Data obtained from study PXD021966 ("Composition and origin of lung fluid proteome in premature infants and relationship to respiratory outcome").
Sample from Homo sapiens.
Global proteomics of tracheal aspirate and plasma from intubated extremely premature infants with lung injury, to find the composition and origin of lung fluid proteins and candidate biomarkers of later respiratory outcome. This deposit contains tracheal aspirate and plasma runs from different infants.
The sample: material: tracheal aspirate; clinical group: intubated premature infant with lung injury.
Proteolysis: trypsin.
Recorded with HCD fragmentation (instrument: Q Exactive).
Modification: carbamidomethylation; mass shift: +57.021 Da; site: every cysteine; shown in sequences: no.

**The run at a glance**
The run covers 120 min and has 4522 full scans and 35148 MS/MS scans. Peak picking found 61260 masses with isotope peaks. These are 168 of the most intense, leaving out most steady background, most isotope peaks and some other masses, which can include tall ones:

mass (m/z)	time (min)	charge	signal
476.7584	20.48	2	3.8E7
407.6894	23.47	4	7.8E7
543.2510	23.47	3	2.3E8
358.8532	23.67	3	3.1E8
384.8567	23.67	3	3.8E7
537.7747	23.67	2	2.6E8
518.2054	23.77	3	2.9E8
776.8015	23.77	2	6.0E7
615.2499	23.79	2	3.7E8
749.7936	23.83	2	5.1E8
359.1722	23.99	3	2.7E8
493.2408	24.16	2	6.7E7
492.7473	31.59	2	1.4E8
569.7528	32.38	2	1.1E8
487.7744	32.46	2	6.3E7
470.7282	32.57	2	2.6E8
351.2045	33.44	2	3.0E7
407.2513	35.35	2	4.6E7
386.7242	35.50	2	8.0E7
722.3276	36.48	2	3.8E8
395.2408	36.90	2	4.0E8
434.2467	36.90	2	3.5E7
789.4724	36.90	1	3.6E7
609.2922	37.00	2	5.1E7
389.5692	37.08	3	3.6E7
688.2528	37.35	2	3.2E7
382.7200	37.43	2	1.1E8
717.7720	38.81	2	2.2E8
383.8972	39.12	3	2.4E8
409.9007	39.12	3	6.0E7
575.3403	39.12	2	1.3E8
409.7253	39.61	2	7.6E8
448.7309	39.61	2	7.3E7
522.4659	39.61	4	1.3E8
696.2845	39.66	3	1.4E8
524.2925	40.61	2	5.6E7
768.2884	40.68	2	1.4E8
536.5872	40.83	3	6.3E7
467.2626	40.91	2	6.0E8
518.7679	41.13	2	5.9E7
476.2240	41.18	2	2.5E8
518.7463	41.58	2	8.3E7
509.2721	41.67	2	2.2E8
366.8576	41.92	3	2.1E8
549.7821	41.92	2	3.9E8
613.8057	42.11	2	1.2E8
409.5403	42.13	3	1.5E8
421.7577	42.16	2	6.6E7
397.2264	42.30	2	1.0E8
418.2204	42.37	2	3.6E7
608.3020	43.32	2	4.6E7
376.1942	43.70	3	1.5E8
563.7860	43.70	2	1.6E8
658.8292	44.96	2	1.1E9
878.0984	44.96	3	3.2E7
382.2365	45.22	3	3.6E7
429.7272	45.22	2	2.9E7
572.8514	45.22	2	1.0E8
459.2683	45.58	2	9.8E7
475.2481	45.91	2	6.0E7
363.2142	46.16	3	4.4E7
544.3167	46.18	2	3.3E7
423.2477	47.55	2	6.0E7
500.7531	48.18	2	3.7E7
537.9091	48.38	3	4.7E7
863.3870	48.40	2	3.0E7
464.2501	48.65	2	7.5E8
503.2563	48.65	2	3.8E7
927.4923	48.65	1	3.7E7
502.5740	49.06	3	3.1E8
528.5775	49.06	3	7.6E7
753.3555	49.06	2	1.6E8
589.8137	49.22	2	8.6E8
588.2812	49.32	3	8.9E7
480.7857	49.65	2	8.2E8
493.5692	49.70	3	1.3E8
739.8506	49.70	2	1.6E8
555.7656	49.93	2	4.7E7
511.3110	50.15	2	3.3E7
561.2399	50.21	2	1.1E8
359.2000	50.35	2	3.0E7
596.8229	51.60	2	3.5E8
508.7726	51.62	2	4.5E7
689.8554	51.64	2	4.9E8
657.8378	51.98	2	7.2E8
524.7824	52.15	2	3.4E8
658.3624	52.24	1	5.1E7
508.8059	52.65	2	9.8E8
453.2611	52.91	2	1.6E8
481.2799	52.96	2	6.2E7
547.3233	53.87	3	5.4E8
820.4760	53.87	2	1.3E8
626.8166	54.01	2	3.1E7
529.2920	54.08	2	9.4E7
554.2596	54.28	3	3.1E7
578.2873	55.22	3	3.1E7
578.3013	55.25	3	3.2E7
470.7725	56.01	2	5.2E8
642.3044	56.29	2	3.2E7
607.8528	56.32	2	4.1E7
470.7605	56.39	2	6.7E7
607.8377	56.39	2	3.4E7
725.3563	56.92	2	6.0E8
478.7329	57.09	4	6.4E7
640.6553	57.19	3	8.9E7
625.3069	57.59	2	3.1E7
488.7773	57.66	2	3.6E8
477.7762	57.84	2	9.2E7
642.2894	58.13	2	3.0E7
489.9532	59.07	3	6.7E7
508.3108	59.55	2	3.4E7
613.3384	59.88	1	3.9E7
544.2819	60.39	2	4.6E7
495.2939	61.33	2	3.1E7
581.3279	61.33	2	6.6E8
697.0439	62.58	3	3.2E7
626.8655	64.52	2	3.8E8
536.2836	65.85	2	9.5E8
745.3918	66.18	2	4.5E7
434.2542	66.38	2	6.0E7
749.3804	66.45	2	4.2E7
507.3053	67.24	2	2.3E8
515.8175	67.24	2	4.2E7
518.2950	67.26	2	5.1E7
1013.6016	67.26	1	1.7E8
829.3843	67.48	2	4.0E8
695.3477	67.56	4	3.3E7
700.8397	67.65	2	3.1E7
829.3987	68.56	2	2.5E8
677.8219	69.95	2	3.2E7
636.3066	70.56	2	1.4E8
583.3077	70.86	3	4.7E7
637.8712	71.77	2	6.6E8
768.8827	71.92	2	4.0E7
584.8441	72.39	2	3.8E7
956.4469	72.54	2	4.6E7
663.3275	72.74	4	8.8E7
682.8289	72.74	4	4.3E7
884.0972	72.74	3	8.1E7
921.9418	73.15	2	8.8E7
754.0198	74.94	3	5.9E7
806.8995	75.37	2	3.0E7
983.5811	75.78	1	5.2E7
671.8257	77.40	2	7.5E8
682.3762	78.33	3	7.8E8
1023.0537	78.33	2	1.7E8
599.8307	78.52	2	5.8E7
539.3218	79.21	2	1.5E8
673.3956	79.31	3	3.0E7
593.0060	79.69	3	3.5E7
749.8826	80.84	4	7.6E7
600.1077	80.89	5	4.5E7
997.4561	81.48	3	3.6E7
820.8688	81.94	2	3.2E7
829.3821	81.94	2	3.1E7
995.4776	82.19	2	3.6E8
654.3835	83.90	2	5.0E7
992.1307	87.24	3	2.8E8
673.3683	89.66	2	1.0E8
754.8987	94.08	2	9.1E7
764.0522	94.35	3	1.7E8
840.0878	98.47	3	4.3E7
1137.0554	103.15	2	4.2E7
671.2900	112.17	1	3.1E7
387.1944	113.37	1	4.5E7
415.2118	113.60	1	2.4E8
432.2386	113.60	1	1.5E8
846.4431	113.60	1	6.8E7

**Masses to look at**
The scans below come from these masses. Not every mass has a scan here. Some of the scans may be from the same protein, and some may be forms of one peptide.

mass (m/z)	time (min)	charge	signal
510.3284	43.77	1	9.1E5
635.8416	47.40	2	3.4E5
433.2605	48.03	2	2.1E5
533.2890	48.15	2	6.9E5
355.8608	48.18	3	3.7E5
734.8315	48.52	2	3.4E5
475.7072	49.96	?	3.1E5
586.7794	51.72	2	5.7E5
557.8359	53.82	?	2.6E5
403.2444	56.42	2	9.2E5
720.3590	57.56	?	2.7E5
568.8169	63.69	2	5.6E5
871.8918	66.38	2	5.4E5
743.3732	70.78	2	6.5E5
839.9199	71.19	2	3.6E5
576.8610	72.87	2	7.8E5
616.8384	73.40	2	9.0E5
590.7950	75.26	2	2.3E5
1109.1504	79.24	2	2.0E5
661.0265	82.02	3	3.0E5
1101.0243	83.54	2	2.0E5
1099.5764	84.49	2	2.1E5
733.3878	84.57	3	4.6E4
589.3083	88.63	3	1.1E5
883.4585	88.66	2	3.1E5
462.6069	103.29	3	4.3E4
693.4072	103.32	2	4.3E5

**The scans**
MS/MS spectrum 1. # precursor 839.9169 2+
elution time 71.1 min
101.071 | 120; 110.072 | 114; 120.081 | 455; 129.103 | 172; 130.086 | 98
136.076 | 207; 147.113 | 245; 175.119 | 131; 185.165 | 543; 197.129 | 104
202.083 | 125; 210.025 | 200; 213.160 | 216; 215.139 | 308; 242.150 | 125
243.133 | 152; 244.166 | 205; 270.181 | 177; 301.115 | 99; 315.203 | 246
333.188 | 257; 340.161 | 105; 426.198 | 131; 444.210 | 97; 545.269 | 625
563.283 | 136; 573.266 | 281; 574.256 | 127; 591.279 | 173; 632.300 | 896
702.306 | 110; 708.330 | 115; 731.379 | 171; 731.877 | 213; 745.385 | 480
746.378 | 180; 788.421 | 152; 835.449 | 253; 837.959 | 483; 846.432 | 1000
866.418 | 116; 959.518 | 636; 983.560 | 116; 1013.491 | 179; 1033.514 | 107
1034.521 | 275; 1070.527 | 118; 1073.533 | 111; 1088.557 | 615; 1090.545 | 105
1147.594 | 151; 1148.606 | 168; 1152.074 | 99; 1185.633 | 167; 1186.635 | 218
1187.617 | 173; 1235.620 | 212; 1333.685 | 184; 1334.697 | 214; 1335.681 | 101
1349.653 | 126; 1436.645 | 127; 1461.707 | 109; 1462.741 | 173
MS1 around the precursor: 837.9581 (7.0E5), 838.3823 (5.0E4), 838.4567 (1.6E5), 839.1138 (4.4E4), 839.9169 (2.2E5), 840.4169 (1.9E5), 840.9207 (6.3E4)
Peaks accounted for:
y1 +R	175.119
y3 +GT	333.188
y5 +PD	545.269
y6 +S	632.300
y7 +L	745.385
y8 +T	846.432
y9 +L	959.518
y10 +E	1088.557
y11 +F	1235.620
b2 +EL	243.133
b4 +SN	444.210
b5 +F	591.279
b4-H2O	426.198
b5-H2O	573.266
b5-NH3	574.256
b6-H2O	702.306
a2	215.139
a5	563.283
int(SN)	202.083
immonium F	120.081
Possible identities: {"ELSNFELTLSPDGTR": "99%"}

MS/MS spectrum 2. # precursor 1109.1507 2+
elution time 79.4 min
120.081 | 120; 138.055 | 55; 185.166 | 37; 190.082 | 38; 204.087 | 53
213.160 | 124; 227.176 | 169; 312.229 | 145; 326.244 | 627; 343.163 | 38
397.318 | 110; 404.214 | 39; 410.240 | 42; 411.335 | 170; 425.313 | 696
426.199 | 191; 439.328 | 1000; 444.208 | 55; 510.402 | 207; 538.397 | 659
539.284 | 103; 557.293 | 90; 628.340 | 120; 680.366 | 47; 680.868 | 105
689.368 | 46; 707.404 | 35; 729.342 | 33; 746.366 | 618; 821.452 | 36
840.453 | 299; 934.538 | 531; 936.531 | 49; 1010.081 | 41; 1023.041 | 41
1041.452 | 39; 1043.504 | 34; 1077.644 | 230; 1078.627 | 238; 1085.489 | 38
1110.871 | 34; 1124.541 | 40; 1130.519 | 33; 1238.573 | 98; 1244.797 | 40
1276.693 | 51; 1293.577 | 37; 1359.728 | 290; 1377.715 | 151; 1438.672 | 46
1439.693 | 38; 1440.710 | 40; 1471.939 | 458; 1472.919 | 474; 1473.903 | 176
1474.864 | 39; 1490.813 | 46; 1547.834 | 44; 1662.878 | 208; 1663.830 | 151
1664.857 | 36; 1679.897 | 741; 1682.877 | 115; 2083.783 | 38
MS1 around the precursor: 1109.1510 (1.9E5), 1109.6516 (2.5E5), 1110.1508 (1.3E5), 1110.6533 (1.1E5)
Peaks accounted for:
y2 +GN	190.082
y4 +TI	404.214
y8	746.366
y17	1679.897
y17 2+	840.453
b2 +LI	227.176
b3 +V	326.244
b4 +L	439.328
b5 +V	538.397
b12	1244.797
y8-NH3	729.342
y17-NH3	1662.878
a4	411.335
a5	510.402
int(IV-CO)	185.166
int(IV)	213.160
int(VLV)	312.229
int(PSSA)	343.163
int(PPSK)	410.240
int(IVLV)	425.313
int(PSSAT)	444.208
int(PSSATI)	557.293
Possible identities: {"LIVLVPPSKPTVNIPSSATIGN": "90%"}

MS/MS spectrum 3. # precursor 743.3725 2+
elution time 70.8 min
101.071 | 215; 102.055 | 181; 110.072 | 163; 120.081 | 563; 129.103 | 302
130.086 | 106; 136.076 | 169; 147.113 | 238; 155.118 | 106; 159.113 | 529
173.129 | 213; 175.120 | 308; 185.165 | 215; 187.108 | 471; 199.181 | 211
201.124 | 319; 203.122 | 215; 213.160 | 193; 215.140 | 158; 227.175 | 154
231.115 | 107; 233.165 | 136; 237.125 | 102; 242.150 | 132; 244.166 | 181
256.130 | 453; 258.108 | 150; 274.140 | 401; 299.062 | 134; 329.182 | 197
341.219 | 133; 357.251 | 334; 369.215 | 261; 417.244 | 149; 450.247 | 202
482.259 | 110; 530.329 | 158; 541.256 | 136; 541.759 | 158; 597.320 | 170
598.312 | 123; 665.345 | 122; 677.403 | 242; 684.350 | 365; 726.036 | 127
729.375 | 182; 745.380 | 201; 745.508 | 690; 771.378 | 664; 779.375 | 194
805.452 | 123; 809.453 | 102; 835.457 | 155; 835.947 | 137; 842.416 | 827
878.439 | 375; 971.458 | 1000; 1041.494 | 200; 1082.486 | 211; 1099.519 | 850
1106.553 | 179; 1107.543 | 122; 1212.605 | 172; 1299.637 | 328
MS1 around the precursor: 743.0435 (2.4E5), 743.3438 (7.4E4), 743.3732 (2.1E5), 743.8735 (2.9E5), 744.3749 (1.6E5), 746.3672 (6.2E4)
Peaks accounted for:
y1 +R	175.120
y3 +FQ	450.247
y4 +F	597.320
y5 +S	684.350
y6 +S	771.378
y7 +A	842.416
y8 +E	971.458
y9 +Q	1099.519
y10 +L	1212.605
y11 +S	1299.637
b2 +SV	187.108
b3 +S	274.140
y9-NH3	1082.486
y9-H2O 2+	541.256
b3-H2O	256.130
b4-H2O	369.215
a2	159.113
int(SL-CO)	173.129
int(SL)	201.124
int(LQ)	242.150
int(QE)	258.108
int(SLQ)	329.182
immonium Q	101.071
immonium E	102.055
immonium F	120.081
y9-H2O 2+ M+1	541.759
Possible identities: {"SVSLQEASSFFQR": "99%"}

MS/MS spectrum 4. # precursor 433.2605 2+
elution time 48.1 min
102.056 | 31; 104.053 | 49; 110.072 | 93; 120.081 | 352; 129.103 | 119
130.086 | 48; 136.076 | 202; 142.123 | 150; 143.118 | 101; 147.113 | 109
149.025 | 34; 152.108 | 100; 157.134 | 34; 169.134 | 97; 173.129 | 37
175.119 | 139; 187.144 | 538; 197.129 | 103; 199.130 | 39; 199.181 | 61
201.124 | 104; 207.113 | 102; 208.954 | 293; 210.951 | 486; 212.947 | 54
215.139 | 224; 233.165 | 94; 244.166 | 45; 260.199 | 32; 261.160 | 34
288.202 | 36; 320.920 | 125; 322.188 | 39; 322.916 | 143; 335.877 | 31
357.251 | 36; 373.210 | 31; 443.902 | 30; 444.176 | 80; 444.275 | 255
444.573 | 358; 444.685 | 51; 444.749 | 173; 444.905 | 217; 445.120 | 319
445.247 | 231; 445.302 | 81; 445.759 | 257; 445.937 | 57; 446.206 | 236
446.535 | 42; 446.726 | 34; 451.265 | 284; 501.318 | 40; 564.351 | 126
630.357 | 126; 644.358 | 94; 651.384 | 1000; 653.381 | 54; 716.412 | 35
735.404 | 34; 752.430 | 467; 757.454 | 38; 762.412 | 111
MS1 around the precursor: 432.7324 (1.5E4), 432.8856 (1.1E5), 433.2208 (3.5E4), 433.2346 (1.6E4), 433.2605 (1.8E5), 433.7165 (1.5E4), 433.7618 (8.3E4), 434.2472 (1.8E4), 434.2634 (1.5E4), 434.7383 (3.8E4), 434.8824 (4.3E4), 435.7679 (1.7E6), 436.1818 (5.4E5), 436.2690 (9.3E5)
Peaks accounted for:
y1 +R	175.119
y2 +L	288.202
y3 +Y	451.265
y4 +L	564.351
y5 +S	651.384
y6 +T	752.430
b2 +LT	215.139
y6-NH3	735.404
b2-H2O	197.129
a2	187.144
immonium Y	136.076
Possible identities: {"LTSLYLR": "98%"}

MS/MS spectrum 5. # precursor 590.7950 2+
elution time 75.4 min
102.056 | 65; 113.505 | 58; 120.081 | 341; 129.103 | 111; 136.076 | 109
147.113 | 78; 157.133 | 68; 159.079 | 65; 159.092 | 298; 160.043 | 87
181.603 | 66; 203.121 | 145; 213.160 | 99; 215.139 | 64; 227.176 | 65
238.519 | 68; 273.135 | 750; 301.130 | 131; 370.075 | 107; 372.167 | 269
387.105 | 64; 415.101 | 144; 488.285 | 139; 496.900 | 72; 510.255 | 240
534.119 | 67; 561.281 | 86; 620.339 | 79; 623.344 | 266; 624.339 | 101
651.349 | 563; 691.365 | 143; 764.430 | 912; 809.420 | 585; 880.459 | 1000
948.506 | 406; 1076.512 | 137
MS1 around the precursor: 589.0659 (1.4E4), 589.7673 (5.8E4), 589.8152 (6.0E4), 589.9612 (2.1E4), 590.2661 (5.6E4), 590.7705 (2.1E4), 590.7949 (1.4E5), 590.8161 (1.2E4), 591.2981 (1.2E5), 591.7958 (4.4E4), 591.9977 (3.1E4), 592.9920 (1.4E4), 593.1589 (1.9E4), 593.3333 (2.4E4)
Peaks accounted for:
y1 +K	147.113
y4 +SFE	510.255
y5 +I	623.344
y6 +W	809.420
y7 +A	880.459
b2 +NW	301.130
b3 +A	372.167
y1-H2O	129.103
a2	273.135
immonium E	102.056
immonium F	120.081
immonium W	159.092
Possible identities: {"NWAWISFEK": "99%"}

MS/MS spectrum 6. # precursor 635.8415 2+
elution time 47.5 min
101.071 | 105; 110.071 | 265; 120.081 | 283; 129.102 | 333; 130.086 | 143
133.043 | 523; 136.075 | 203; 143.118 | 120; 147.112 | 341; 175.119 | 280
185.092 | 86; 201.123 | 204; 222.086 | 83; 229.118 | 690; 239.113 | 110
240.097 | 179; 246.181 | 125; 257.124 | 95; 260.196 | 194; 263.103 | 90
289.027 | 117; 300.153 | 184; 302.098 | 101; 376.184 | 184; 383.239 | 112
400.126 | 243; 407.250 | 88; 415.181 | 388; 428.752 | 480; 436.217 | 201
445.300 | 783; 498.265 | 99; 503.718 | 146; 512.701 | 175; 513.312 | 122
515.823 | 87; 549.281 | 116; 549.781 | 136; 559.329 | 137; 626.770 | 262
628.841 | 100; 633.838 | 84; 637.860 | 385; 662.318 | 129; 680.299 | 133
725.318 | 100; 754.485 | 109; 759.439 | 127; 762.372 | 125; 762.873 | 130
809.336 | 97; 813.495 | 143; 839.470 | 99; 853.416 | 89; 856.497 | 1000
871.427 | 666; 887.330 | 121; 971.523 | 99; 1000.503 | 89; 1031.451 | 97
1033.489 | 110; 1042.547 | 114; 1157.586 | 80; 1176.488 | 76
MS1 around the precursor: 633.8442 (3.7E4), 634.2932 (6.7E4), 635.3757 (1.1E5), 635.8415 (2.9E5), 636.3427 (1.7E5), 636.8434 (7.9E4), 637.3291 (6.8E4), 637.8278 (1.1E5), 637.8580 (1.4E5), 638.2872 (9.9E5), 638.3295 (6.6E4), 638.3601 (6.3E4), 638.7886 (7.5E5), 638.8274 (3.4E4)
Peaks accounted for:
y1 +R	175.119
y4 +QR[Deamidated]V	559.329
y6 +SL	759.439
y7 +P	856.497
y7 2+	428.752
y8 +D	971.523
y10 +DA	1157.586
b2 +LD	229.118
b3 +A	300.153
b4 +D	415.181
y7-NH3	839.470
a2	201.123
int(DAD)	302.098
immonium Q	101.071
Possible identities: {"LDADPSLQR[Deamidated]VR": "90%"}

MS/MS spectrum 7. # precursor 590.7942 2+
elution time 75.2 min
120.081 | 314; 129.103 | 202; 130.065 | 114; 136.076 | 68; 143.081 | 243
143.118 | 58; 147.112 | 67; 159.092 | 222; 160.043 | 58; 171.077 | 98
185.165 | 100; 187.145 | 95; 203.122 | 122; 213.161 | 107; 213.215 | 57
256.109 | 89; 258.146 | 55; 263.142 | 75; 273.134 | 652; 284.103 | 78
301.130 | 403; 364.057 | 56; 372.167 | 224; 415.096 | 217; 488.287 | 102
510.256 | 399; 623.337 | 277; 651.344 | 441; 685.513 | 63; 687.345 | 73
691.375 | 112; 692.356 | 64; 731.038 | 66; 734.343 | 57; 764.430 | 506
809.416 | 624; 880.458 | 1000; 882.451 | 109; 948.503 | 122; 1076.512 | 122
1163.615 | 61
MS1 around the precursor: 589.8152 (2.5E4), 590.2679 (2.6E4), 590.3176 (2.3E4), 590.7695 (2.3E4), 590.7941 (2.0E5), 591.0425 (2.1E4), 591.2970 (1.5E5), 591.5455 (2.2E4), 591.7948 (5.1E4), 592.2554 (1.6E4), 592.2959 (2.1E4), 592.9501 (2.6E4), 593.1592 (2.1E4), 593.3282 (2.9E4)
Same precursor as scan 5 and at about the same time. The peaks in common include that scan's b2, b3, y1, y4, y5, y6 and y7.
Peaks accounted for:
y1 +K	147.112
y4 +SFE	510.256
y5 +I	623.337
y6 +W	809.416
y7 +A	880.458
b2 +NW	301.130
b3 +A	372.167
y1-H2O	129.103
y2-H2O	258.146
b2-NH3	284.103
a2	273.134
immonium F	120.081
immonium W	159.092
Possible identities: {"NWAWISFEK": "99%"}

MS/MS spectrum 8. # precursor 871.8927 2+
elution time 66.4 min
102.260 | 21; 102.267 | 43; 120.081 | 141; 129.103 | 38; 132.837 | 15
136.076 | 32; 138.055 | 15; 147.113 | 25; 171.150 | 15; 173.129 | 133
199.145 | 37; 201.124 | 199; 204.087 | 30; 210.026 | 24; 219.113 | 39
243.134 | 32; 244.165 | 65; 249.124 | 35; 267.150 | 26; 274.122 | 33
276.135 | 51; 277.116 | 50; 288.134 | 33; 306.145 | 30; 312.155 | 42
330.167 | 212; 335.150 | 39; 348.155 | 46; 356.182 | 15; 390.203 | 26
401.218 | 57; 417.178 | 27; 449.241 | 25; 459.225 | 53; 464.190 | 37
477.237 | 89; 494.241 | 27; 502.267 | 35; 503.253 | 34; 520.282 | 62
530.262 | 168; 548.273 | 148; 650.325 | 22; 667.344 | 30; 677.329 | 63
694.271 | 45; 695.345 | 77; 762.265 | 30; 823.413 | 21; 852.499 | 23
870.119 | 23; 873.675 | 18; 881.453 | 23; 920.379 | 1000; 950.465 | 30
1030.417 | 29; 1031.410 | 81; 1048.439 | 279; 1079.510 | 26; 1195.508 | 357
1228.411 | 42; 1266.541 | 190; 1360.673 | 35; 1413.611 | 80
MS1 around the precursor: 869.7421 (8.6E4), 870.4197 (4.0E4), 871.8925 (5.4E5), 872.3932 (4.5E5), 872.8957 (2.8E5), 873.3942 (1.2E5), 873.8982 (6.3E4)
Peaks accounted for:
y2 +CR	335.150
y3 +E	464.190
y7	920.379
y8 +Q	1048.439
y9 +F	1195.508
y10 +A	1266.541
y11 +F	1413.611
b2 +SL	201.124
b3 +E	330.167
b4 +F	477.237
b5 +A	548.273
b6 +F	695.345
y8-H2O	1030.417
y8-NH3	1031.410
b3-H2O	312.155
b4-H2O	459.225
b5-H2O	530.262
b6-H2O	677.329
a2	173.129
a4	449.241
a6	667.344
int(FA)	219.113
int(LE)	243.134
int(EF-CO)	249.124
int(FQ)	276.135
int(EF)	277.116
int(EFA)	348.155
int(LEF)	390.203
int(FAFQ)	494.241
immonium F	120.081
Possible identities: {"SLEFAFQPETEECR": "99%"}

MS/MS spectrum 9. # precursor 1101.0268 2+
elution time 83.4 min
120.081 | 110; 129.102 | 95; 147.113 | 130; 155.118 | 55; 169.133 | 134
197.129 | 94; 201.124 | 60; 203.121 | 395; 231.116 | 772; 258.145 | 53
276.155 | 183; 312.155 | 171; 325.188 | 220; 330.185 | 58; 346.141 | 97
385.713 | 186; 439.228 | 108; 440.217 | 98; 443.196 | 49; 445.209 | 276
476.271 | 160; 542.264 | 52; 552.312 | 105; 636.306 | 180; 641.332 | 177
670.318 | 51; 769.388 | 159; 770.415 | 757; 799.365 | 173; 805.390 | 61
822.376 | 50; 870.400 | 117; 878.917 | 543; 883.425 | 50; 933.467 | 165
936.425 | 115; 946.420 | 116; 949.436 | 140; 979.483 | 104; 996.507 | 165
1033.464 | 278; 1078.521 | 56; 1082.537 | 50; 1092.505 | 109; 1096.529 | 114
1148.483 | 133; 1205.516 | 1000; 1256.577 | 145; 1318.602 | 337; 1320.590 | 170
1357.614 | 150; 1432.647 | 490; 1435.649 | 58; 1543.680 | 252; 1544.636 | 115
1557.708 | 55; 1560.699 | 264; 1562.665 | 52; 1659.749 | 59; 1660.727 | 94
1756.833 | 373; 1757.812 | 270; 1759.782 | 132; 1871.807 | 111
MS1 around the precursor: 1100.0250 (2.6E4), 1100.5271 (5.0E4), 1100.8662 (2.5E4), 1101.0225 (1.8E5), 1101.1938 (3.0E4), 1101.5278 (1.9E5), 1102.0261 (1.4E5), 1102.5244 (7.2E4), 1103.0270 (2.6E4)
Peaks accounted for:
y1 +K	147.113
y2 +E	276.155
y4 +SI	476.271
y5 +C	636.306
y6 +Y	799.365
y7 +F	946.420
y8 +S	1033.464
y9 +D	1148.483
y10 +G	1205.516
y11 +L	1318.602
y12 +N	1432.647
y13 +Q	1560.699
y14 +V	1659.749
y15 +P	1756.833
y15 2+	878.917
y16 2+ +D	936.425
b2 +VM	231.116
b3 +V	330.185
b4 +D	445.209
b5 +P	542.264
b6 +V	641.332
b7 +Q	769.388
b8 +N	883.425
b9 +L	996.507
y1-H2O	129.102
y2-H2O	258.145
y13-NH3	1543.680
y15-NH3 2+	870.400
b9-NH3	979.483
a2	203.121
precursor-NH3 2+	1092.505
int(PV-CO)	169.133
int(PV)	197.129
int(SI)	201.124
int(VDP)	312.155
int(PVQ)	325.188
int(MVD)	346.141
int(PVQN)	439.228
int(DPVQ)	440.217
int(MVDP)	443.196
int(PVQNL)	552.312
immonium F	120.081
Possible identities: {"VMVDPVQNLGDSFYCSIEK": "99%"}

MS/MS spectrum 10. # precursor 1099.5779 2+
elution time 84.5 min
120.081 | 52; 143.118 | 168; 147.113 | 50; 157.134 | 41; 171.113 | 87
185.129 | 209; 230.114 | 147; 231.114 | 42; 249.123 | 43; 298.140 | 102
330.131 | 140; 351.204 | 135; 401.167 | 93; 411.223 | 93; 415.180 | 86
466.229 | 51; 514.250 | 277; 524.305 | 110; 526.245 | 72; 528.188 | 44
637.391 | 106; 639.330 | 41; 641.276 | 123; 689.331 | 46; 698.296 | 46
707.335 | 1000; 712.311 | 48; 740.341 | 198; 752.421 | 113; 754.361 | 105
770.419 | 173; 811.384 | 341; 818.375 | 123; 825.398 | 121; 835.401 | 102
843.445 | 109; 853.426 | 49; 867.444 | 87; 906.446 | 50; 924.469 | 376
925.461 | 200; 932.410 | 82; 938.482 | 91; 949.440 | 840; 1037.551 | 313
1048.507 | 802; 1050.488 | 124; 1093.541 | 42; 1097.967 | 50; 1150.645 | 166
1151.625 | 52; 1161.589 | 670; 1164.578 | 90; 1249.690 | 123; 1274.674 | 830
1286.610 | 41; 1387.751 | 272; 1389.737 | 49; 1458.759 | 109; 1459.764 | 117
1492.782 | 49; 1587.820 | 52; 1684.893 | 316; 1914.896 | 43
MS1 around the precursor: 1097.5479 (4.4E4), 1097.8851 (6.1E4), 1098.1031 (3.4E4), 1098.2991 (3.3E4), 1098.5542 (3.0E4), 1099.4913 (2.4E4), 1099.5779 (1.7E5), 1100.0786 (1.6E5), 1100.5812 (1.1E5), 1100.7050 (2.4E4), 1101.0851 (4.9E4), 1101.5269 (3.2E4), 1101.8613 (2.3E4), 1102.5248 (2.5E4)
Peaks accounted for:
y1 +K	147.113
y3 +GF	351.204
y4 +D	466.229
y7 +PGS	707.335
y8 +Q	835.401
y9 +N	949.440
y10 +V	1048.507
y11 +L	1161.589
y12 +L	1274.674
y13 +I	1387.751
y16 +PEA	1684.893
b2 +LA	185.129
b5 +VDD	514.250
b7 +PE	740.341
b8 +A	811.384
b9 +I	924.469
b10 +L	1037.551
b11 +L	1150.645
y7-H2O	689.331
y8-NH3	818.375
y9-NH3	932.410
a2	157.134
int(AV-CO)	143.118
int(AV)	171.113
int(PEA)	298.140
int(VDD)	330.131
int(AVDD)	401.167
int(PEAI)	411.223
int(PEAIL)	524.305
int(PEAILL)	637.391
immonium F	120.081
Possible identities: {"LAVDDPEAILLVNQPGSDGFK": "99%"}

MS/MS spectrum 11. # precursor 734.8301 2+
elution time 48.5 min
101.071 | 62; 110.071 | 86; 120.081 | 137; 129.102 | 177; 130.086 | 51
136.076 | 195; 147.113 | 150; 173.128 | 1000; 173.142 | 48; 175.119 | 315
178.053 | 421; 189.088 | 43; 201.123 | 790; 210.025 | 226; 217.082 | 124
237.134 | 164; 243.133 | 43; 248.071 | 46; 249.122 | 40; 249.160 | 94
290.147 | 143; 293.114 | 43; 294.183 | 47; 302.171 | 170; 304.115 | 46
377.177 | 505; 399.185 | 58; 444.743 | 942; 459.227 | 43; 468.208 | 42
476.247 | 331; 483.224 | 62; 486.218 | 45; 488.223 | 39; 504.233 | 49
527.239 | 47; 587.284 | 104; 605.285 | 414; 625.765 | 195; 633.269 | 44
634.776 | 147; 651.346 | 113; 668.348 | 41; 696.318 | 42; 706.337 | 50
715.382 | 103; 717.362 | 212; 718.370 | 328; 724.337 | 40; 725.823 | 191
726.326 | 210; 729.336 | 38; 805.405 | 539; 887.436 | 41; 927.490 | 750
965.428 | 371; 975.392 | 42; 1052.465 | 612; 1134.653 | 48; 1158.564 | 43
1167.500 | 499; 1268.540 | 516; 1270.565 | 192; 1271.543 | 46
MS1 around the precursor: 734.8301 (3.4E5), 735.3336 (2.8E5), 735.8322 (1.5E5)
Peaks accounted for:
y1 +R	175.119
y2 +D	290.147
y3 +S	377.177
y4 +V	476.247
y5 +E	605.285
y6 +L	718.370
y7 +S	805.405
y8 +C	965.428
y8 2+	483.224
y9 +S	1052.465
y10 +D	1167.500
y11 +T	1268.540
y11 2+	634.776
b2 +SL	201.123
b3 +T	302.171
b5 +DS	504.233
y4-NH3	459.227
y5-H2O	587.284
y11-H2O 2+	625.765
b4-H2O	399.185
b5-H2O	486.218
a2	173.128
precursor-H2O 2+	725.823
precursor-NH3 2+	726.326
int(TD-CO)	189.088
int(TD)	217.082
int(LE)	243.133
int(SC)	248.071
int(TDS)	304.115
Possible identities: {"SLTDSCSLEVSDR": "99%"}

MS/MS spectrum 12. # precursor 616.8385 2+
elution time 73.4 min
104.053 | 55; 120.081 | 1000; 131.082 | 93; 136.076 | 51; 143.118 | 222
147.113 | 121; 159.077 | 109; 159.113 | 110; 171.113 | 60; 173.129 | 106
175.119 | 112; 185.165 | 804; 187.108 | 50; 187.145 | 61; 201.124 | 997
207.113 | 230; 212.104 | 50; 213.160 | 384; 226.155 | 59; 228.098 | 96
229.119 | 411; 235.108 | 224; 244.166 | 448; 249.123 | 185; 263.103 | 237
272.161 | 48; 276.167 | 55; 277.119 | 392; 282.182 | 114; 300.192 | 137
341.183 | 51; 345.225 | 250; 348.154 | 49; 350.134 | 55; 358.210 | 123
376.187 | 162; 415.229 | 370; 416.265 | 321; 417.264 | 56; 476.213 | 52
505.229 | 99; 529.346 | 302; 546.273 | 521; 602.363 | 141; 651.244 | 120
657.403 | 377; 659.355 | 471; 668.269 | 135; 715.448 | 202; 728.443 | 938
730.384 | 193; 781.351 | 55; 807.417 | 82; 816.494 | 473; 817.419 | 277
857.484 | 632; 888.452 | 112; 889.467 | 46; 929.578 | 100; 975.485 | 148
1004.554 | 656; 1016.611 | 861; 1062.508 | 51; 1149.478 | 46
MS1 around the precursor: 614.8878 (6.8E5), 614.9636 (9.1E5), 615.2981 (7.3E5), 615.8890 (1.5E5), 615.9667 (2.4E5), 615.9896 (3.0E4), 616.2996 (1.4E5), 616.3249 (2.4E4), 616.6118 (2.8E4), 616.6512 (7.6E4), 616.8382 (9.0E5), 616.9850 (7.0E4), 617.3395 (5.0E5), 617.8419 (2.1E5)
Peaks accounted for:
y1 +R	175.119
y3 +GL	345.225
y4 +A	416.265
y5 +I	529.346
y6 +Q	657.403
y7 +A	728.443
y8 +E	857.484
y9 +F	1004.554
b2 +DI	229.119
b3 +F	376.187
b4 +E	505.229
b7 +AQI	817.419
b8 +A	888.452
a2	201.124
int(GL-CO)	143.118
int(GL)	171.113
int(FE-CO)	249.123
int(FE)	277.119
int(FEA)	348.154
int(FEAQ)	476.213
immonium F	120.081
Possible identities: {"DIFEAQIAGLR": "99%"}

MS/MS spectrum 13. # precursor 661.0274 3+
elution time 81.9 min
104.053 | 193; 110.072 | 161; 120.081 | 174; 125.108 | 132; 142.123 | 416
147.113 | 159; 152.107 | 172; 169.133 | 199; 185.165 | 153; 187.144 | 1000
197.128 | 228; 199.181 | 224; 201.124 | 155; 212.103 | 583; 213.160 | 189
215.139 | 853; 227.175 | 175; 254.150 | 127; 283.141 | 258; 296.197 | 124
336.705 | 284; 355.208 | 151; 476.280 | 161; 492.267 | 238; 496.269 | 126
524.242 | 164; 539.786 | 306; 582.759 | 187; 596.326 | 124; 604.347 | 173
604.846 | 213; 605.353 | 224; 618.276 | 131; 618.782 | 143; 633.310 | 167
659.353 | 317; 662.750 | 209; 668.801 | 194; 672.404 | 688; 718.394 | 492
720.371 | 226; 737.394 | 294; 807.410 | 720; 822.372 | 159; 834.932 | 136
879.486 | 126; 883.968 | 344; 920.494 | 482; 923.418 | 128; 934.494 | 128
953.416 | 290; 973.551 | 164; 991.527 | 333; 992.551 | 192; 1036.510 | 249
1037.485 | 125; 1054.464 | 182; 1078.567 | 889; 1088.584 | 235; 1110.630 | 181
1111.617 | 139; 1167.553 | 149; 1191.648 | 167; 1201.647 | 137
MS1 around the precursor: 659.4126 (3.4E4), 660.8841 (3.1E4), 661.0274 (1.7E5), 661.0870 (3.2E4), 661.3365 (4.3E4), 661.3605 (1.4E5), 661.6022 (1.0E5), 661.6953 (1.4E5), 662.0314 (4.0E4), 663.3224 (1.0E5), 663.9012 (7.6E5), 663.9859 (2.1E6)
Peaks accounted for:
y4	476.280
y6 +PV	672.404
y6 2+	336.705
y9 +GML	973.551
y10 +D	1088.584
y13 2+ +PHI	718.394
y16 2+ +VTM	883.968
y17 2+ +T	934.494
b2 +LT	215.139
b2-H2O	197.128
b3-H2O	296.197
a2	187.144
immonium M	104.053
immonium H	110.072
Possible identities: {"LTVTMPHIDGMLPVISTR": "90%"}

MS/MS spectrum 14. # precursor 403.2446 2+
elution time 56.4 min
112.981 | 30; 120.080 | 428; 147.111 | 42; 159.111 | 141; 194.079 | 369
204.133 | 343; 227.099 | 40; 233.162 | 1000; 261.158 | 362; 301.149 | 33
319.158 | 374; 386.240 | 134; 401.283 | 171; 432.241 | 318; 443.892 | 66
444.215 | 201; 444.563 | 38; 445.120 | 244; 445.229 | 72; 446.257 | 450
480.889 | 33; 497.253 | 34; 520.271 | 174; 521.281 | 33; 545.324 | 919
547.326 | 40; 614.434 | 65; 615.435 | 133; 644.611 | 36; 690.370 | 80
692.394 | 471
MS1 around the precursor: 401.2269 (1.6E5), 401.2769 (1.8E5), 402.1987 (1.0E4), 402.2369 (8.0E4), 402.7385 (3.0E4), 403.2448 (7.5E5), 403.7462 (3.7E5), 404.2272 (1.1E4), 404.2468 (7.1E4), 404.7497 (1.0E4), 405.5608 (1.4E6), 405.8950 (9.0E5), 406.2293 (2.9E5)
Peaks accounted for:
y1 +K	147.111
y2 +G	204.133
y3 +D	319.158
y4 +I	432.241
y5 +I	545.324
y6 +F	692.394
b2 +LF	261.158
y3-H2O	301.149
a2	233.162
immonium F	120.080
Possible identities: {"LFIIDGK": "99%"}

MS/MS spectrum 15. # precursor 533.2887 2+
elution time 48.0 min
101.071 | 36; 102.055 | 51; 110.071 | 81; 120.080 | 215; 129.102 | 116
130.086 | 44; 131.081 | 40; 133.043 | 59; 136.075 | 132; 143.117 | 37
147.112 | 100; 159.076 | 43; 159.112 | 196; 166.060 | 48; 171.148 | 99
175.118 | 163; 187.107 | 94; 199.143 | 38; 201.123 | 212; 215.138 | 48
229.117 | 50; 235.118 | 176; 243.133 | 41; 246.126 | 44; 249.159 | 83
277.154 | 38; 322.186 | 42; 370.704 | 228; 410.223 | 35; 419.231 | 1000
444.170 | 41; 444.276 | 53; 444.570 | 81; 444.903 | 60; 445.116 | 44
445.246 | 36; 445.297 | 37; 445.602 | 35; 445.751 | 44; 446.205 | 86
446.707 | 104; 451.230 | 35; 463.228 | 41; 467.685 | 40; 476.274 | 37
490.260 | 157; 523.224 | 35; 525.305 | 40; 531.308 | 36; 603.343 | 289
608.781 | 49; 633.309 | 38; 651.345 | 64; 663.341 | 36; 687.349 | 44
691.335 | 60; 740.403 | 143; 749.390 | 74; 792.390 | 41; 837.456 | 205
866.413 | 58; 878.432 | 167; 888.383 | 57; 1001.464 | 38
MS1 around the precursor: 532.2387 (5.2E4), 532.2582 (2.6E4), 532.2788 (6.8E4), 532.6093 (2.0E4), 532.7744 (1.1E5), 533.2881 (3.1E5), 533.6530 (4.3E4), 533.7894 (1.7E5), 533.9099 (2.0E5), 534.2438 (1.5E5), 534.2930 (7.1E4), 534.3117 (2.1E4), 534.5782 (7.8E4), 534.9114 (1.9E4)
Peaks accounted for:
y1 +R	175.118
y4 +TVD	490.260
y5 +I	603.343
y6 +H	740.403
y6 2+	370.704
y7 +P	837.456
y7 2+	419.231
b2 +DL	229.117
b4 +PH	463.228
y7-H2O 2+	410.223
a2	201.123
int(IT)	215.138
int(PH)	235.118
int(PHITVD)	663.341
immonium H	110.071
Possible identities: {"DLPHITVDR": "99%"}

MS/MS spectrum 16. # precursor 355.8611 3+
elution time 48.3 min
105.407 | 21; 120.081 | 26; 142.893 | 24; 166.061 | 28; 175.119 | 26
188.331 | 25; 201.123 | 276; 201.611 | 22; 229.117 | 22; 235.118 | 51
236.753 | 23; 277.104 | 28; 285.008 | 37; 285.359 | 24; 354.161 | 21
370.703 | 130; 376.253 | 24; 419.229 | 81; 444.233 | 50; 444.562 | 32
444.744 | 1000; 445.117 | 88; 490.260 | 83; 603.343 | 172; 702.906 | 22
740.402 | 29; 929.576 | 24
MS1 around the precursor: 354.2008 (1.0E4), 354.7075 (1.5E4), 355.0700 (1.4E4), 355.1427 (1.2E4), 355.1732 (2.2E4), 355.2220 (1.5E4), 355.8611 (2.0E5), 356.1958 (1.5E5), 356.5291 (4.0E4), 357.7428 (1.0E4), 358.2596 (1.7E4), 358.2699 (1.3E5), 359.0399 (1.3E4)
The same neutral mass as scan 15, in a different charge state and at about the same time. The peaks in common include scan 15's b2, y1, y4, y5, y6, y6 2+ and y7 2+.
Peaks accounted for:
y1 +R	175.119
y4 +TVD	490.260
y5 +I	603.343
y6 +H	740.402
y6 2+	370.703
y7 2+ +P	419.229
b2 +DL	229.117
a2	201.123
Possible identities: {"DLPHITVDR": "99%"}

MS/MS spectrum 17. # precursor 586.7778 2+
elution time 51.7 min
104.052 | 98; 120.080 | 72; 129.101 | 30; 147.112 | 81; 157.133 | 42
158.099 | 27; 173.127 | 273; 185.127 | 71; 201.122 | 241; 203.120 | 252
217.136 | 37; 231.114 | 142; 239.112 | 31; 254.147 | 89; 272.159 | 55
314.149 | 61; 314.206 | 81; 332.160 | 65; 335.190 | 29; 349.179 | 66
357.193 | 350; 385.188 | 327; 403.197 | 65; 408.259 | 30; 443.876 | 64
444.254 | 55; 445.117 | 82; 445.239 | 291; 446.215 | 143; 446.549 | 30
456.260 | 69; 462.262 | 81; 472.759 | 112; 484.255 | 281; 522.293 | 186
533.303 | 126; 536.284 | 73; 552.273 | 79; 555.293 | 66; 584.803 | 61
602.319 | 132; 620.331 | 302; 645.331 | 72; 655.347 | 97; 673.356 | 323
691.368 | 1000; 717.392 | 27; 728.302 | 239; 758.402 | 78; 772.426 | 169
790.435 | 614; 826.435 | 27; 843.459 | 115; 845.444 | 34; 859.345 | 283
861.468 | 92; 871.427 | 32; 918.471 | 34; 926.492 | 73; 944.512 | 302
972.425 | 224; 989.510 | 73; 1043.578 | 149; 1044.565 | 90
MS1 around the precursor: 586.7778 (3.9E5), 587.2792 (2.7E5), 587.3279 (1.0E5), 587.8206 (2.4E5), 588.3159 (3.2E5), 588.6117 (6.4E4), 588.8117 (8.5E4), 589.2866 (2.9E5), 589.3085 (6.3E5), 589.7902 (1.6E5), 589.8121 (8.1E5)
Peaks accounted for:
y1 +K	147.112
y3 +TS	335.190
y6 +YDD	728.302
y7 +M	859.345
y8 +L	972.425
b2 +SL	201.122
b3 +L	314.206
b4 +M	445.239
y1-H2O	129.101
a2	173.127
immonium M	104.052
Possible identities: {"SLLMYDDTSK": "99%"}

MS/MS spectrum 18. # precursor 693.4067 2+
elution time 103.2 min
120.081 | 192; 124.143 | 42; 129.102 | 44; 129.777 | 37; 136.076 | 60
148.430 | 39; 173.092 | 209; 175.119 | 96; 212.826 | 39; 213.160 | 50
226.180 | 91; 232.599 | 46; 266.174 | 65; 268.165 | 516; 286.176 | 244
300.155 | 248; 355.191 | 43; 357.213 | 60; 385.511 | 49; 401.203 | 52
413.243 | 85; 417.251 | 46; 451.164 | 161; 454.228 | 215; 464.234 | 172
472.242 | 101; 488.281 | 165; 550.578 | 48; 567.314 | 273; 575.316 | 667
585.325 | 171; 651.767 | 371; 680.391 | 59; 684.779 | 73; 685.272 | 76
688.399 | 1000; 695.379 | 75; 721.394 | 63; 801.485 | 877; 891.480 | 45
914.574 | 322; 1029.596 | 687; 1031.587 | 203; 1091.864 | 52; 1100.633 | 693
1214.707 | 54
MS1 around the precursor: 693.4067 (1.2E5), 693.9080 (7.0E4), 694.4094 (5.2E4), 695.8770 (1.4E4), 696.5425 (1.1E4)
Peaks accounted for:
y1 +R	175.119
y3 +LE	417.251
y4 +A	488.281
y5 +S	575.316
y6 +L	688.399
y7 +I	801.485
y8 +L	914.574
y9 +D	1029.596
y10 +A	1100.633
b2 +AT	173.092
b3 +I	286.176
b4 +A	357.213
b5 +D	472.242
b6 +L	585.325
b3-H2O	268.165
b5-H2O	454.228
b6-H2O	567.314
b7-H2O	680.391
int(IAD)	300.155
int(TIAD)	401.203
int(IADL)	413.243
Possible identities: {"ATIADLILSALER": "99%"}

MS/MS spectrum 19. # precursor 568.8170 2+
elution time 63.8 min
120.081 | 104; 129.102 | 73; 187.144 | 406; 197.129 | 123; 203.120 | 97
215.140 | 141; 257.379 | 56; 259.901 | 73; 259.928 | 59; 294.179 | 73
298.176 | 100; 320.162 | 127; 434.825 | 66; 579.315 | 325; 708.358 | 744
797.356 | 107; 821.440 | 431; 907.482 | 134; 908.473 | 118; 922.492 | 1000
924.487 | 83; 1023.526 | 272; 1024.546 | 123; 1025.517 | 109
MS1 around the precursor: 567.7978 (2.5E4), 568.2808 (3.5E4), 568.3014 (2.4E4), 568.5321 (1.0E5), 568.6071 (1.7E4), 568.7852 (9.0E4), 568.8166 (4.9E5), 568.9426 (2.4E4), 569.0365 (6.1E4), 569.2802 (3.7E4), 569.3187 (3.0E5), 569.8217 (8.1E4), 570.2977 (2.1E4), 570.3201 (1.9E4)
Peaks accounted for:
y2 +FK	294.179
y5 +GDI	579.315
y6 +E	708.358
y7 +L	821.440
y8 +T	922.492
y9 +T	1023.526
b2 +LT	215.140
y1-H2O	129.102
b2-H2O	197.129
b3-H2O	298.176
a2	187.144
immonium F	120.081
Possible identities: {"LTTLEGDIFK": "99%"}

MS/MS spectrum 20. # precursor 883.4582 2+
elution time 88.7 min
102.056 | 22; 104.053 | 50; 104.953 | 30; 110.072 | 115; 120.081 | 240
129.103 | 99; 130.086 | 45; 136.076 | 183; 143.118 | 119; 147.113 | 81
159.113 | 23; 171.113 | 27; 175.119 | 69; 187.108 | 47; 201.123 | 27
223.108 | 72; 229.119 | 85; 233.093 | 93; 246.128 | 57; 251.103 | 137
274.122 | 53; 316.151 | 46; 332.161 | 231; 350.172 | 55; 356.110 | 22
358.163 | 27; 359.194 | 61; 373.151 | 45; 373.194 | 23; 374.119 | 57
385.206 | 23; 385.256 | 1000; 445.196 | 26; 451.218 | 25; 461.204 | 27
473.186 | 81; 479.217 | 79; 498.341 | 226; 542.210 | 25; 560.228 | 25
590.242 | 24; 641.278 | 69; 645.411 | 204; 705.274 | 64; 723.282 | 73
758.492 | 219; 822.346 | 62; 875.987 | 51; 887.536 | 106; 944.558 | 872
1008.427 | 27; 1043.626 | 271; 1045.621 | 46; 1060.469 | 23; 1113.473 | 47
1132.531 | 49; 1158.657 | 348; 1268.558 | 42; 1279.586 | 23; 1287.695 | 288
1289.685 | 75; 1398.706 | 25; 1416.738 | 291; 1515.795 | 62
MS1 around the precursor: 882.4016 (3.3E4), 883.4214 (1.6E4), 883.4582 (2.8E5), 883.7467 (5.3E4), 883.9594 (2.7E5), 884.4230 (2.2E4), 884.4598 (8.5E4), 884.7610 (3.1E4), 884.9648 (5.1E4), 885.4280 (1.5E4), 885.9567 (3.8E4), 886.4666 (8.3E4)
Peaks accounted for:
y1 +R	175.119
y3 +PI	385.256
y4 +I	498.341
y5 +F	645.411
y6 +L	758.492
y7 +E	887.536
y8 +G	944.558
y9 +V	1043.626
y10 +D	1158.657
y11 +E	1287.695
y12 +E	1416.738
y13 +V	1515.795
b2 +YS	251.103
b3 +V	350.172
b4 +E	479.217
b6 +ED	723.282
b7 +V	822.346
b9 +GE	1008.427
b11 +LF	1268.558
b2-H2O	233.093
b3-H2O	332.161
b4-H2O	461.204
b5-H2O	590.242
b6-H2O	705.274
a2	223.108
a4	451.218
int(SV-CO)	159.113
int(SV)	187.108
int(VE-CO)	201.123
int(VE)	229.119
int(SVE)	316.151
int(EED-H2O)	356.110
int(VEE)	358.163
int(EED)	374.119
int(SVEE)	445.196
int(VEED)	473.186
immonium E	102.056
immonium F	120.081
immonium Y	136.076
Possible identities: {"YSVEEDVGELFIPIR": "99%"}

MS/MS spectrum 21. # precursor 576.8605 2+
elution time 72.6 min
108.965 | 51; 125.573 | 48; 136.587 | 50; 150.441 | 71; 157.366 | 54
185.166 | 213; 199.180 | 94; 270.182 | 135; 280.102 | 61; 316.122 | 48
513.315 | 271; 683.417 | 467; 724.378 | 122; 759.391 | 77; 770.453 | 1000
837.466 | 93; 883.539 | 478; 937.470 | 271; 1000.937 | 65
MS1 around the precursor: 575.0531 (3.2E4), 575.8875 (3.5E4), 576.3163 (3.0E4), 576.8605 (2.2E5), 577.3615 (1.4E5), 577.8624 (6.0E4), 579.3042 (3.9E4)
Peaks accounted for:
y5	513.315
y7 +GL	683.417
y8 +S	770.453
y9 +L	883.539
b3 +VGI	270.182
Possible identities: {"VGILSGLGALPR": "90%"}

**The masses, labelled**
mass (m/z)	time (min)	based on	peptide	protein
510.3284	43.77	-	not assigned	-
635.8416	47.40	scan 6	LDADPSLQR[Deamidated]VR	KRT7 (or a close relative)
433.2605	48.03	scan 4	LTSLYLR	LRRN4 (or a close relative)
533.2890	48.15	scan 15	DLPHITVDR	MMP7
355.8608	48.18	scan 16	DLPHITVDR	MMP7
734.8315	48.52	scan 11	SLTDSCSLEVSDR	FREM2
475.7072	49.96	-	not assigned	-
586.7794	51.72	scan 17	SLLMYDDTSK	FREM2
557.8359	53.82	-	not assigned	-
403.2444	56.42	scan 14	LFIIDGK	PRDX2
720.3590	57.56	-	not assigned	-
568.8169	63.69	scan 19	LTTLEGDIFK	LRRN4
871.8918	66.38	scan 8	SLEFAFQPETEECR	FREM2
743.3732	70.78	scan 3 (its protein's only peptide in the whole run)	SVSLQEASSFFQR	PRR4 (rests on one peptide)
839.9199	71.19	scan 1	ELSNFELTLSPDGTR	FREM2
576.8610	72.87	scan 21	VGILSGLGALPR	FREM2
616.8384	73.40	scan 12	DIFEAQIAGLR	KRT7 (or a close relative)
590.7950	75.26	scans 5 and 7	NWAWISFEK	FREM2
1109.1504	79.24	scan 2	LIVLVPPSKPTVNIPSSATIGN	F11R
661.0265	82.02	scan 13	LTVTMPHIDGMLPVISTR	FREM2
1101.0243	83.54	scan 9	VMVDPVQNLGDSFYCSIEK	FREM2
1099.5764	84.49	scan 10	LAVDDPEAILLVNQPGSDGFK	FREM2
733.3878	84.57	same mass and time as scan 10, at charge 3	LAVDDPEAILLVNQPGSDGFK	FREM2
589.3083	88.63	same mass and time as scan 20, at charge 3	YSVEEDVGELFIPIR	FREM2
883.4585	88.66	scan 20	YSVEEDVGELFIPIR	FREM2
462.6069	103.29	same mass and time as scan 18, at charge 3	ATIADLILSALER	C16orf89
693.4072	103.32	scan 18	ATIADLILSALER	C16orf89

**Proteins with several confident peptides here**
- Scans 1, 5, 7, 8, 9, 10, 11, 13, 17, 20 and 21: 10 peptides of FRAS1-related extracellular matrix protein 2 (FREM2, Q5SZK8). These scans cover residues 204-229, 909-921, 1767-1775, 1891-1905, 2379-2388, 2542-2574, 2898-2916 and 2974-2994 of its 3169 residues.
- Scans 4 and 19: 2 peptides of Leucine-rich repeat neuronal protein 4 (LRRN4, Q8WUT4). These scans cover residues 230-236 and 241-250 of its 740 residues. 1 of the peptides could also come from a close relative.
- Scans 6 and 12: 2 peptides of Keratin, type II cytoskeletal 7 (KRT7, P08729). These scans cover residues 78-88 and 139-149 of its 469 residues.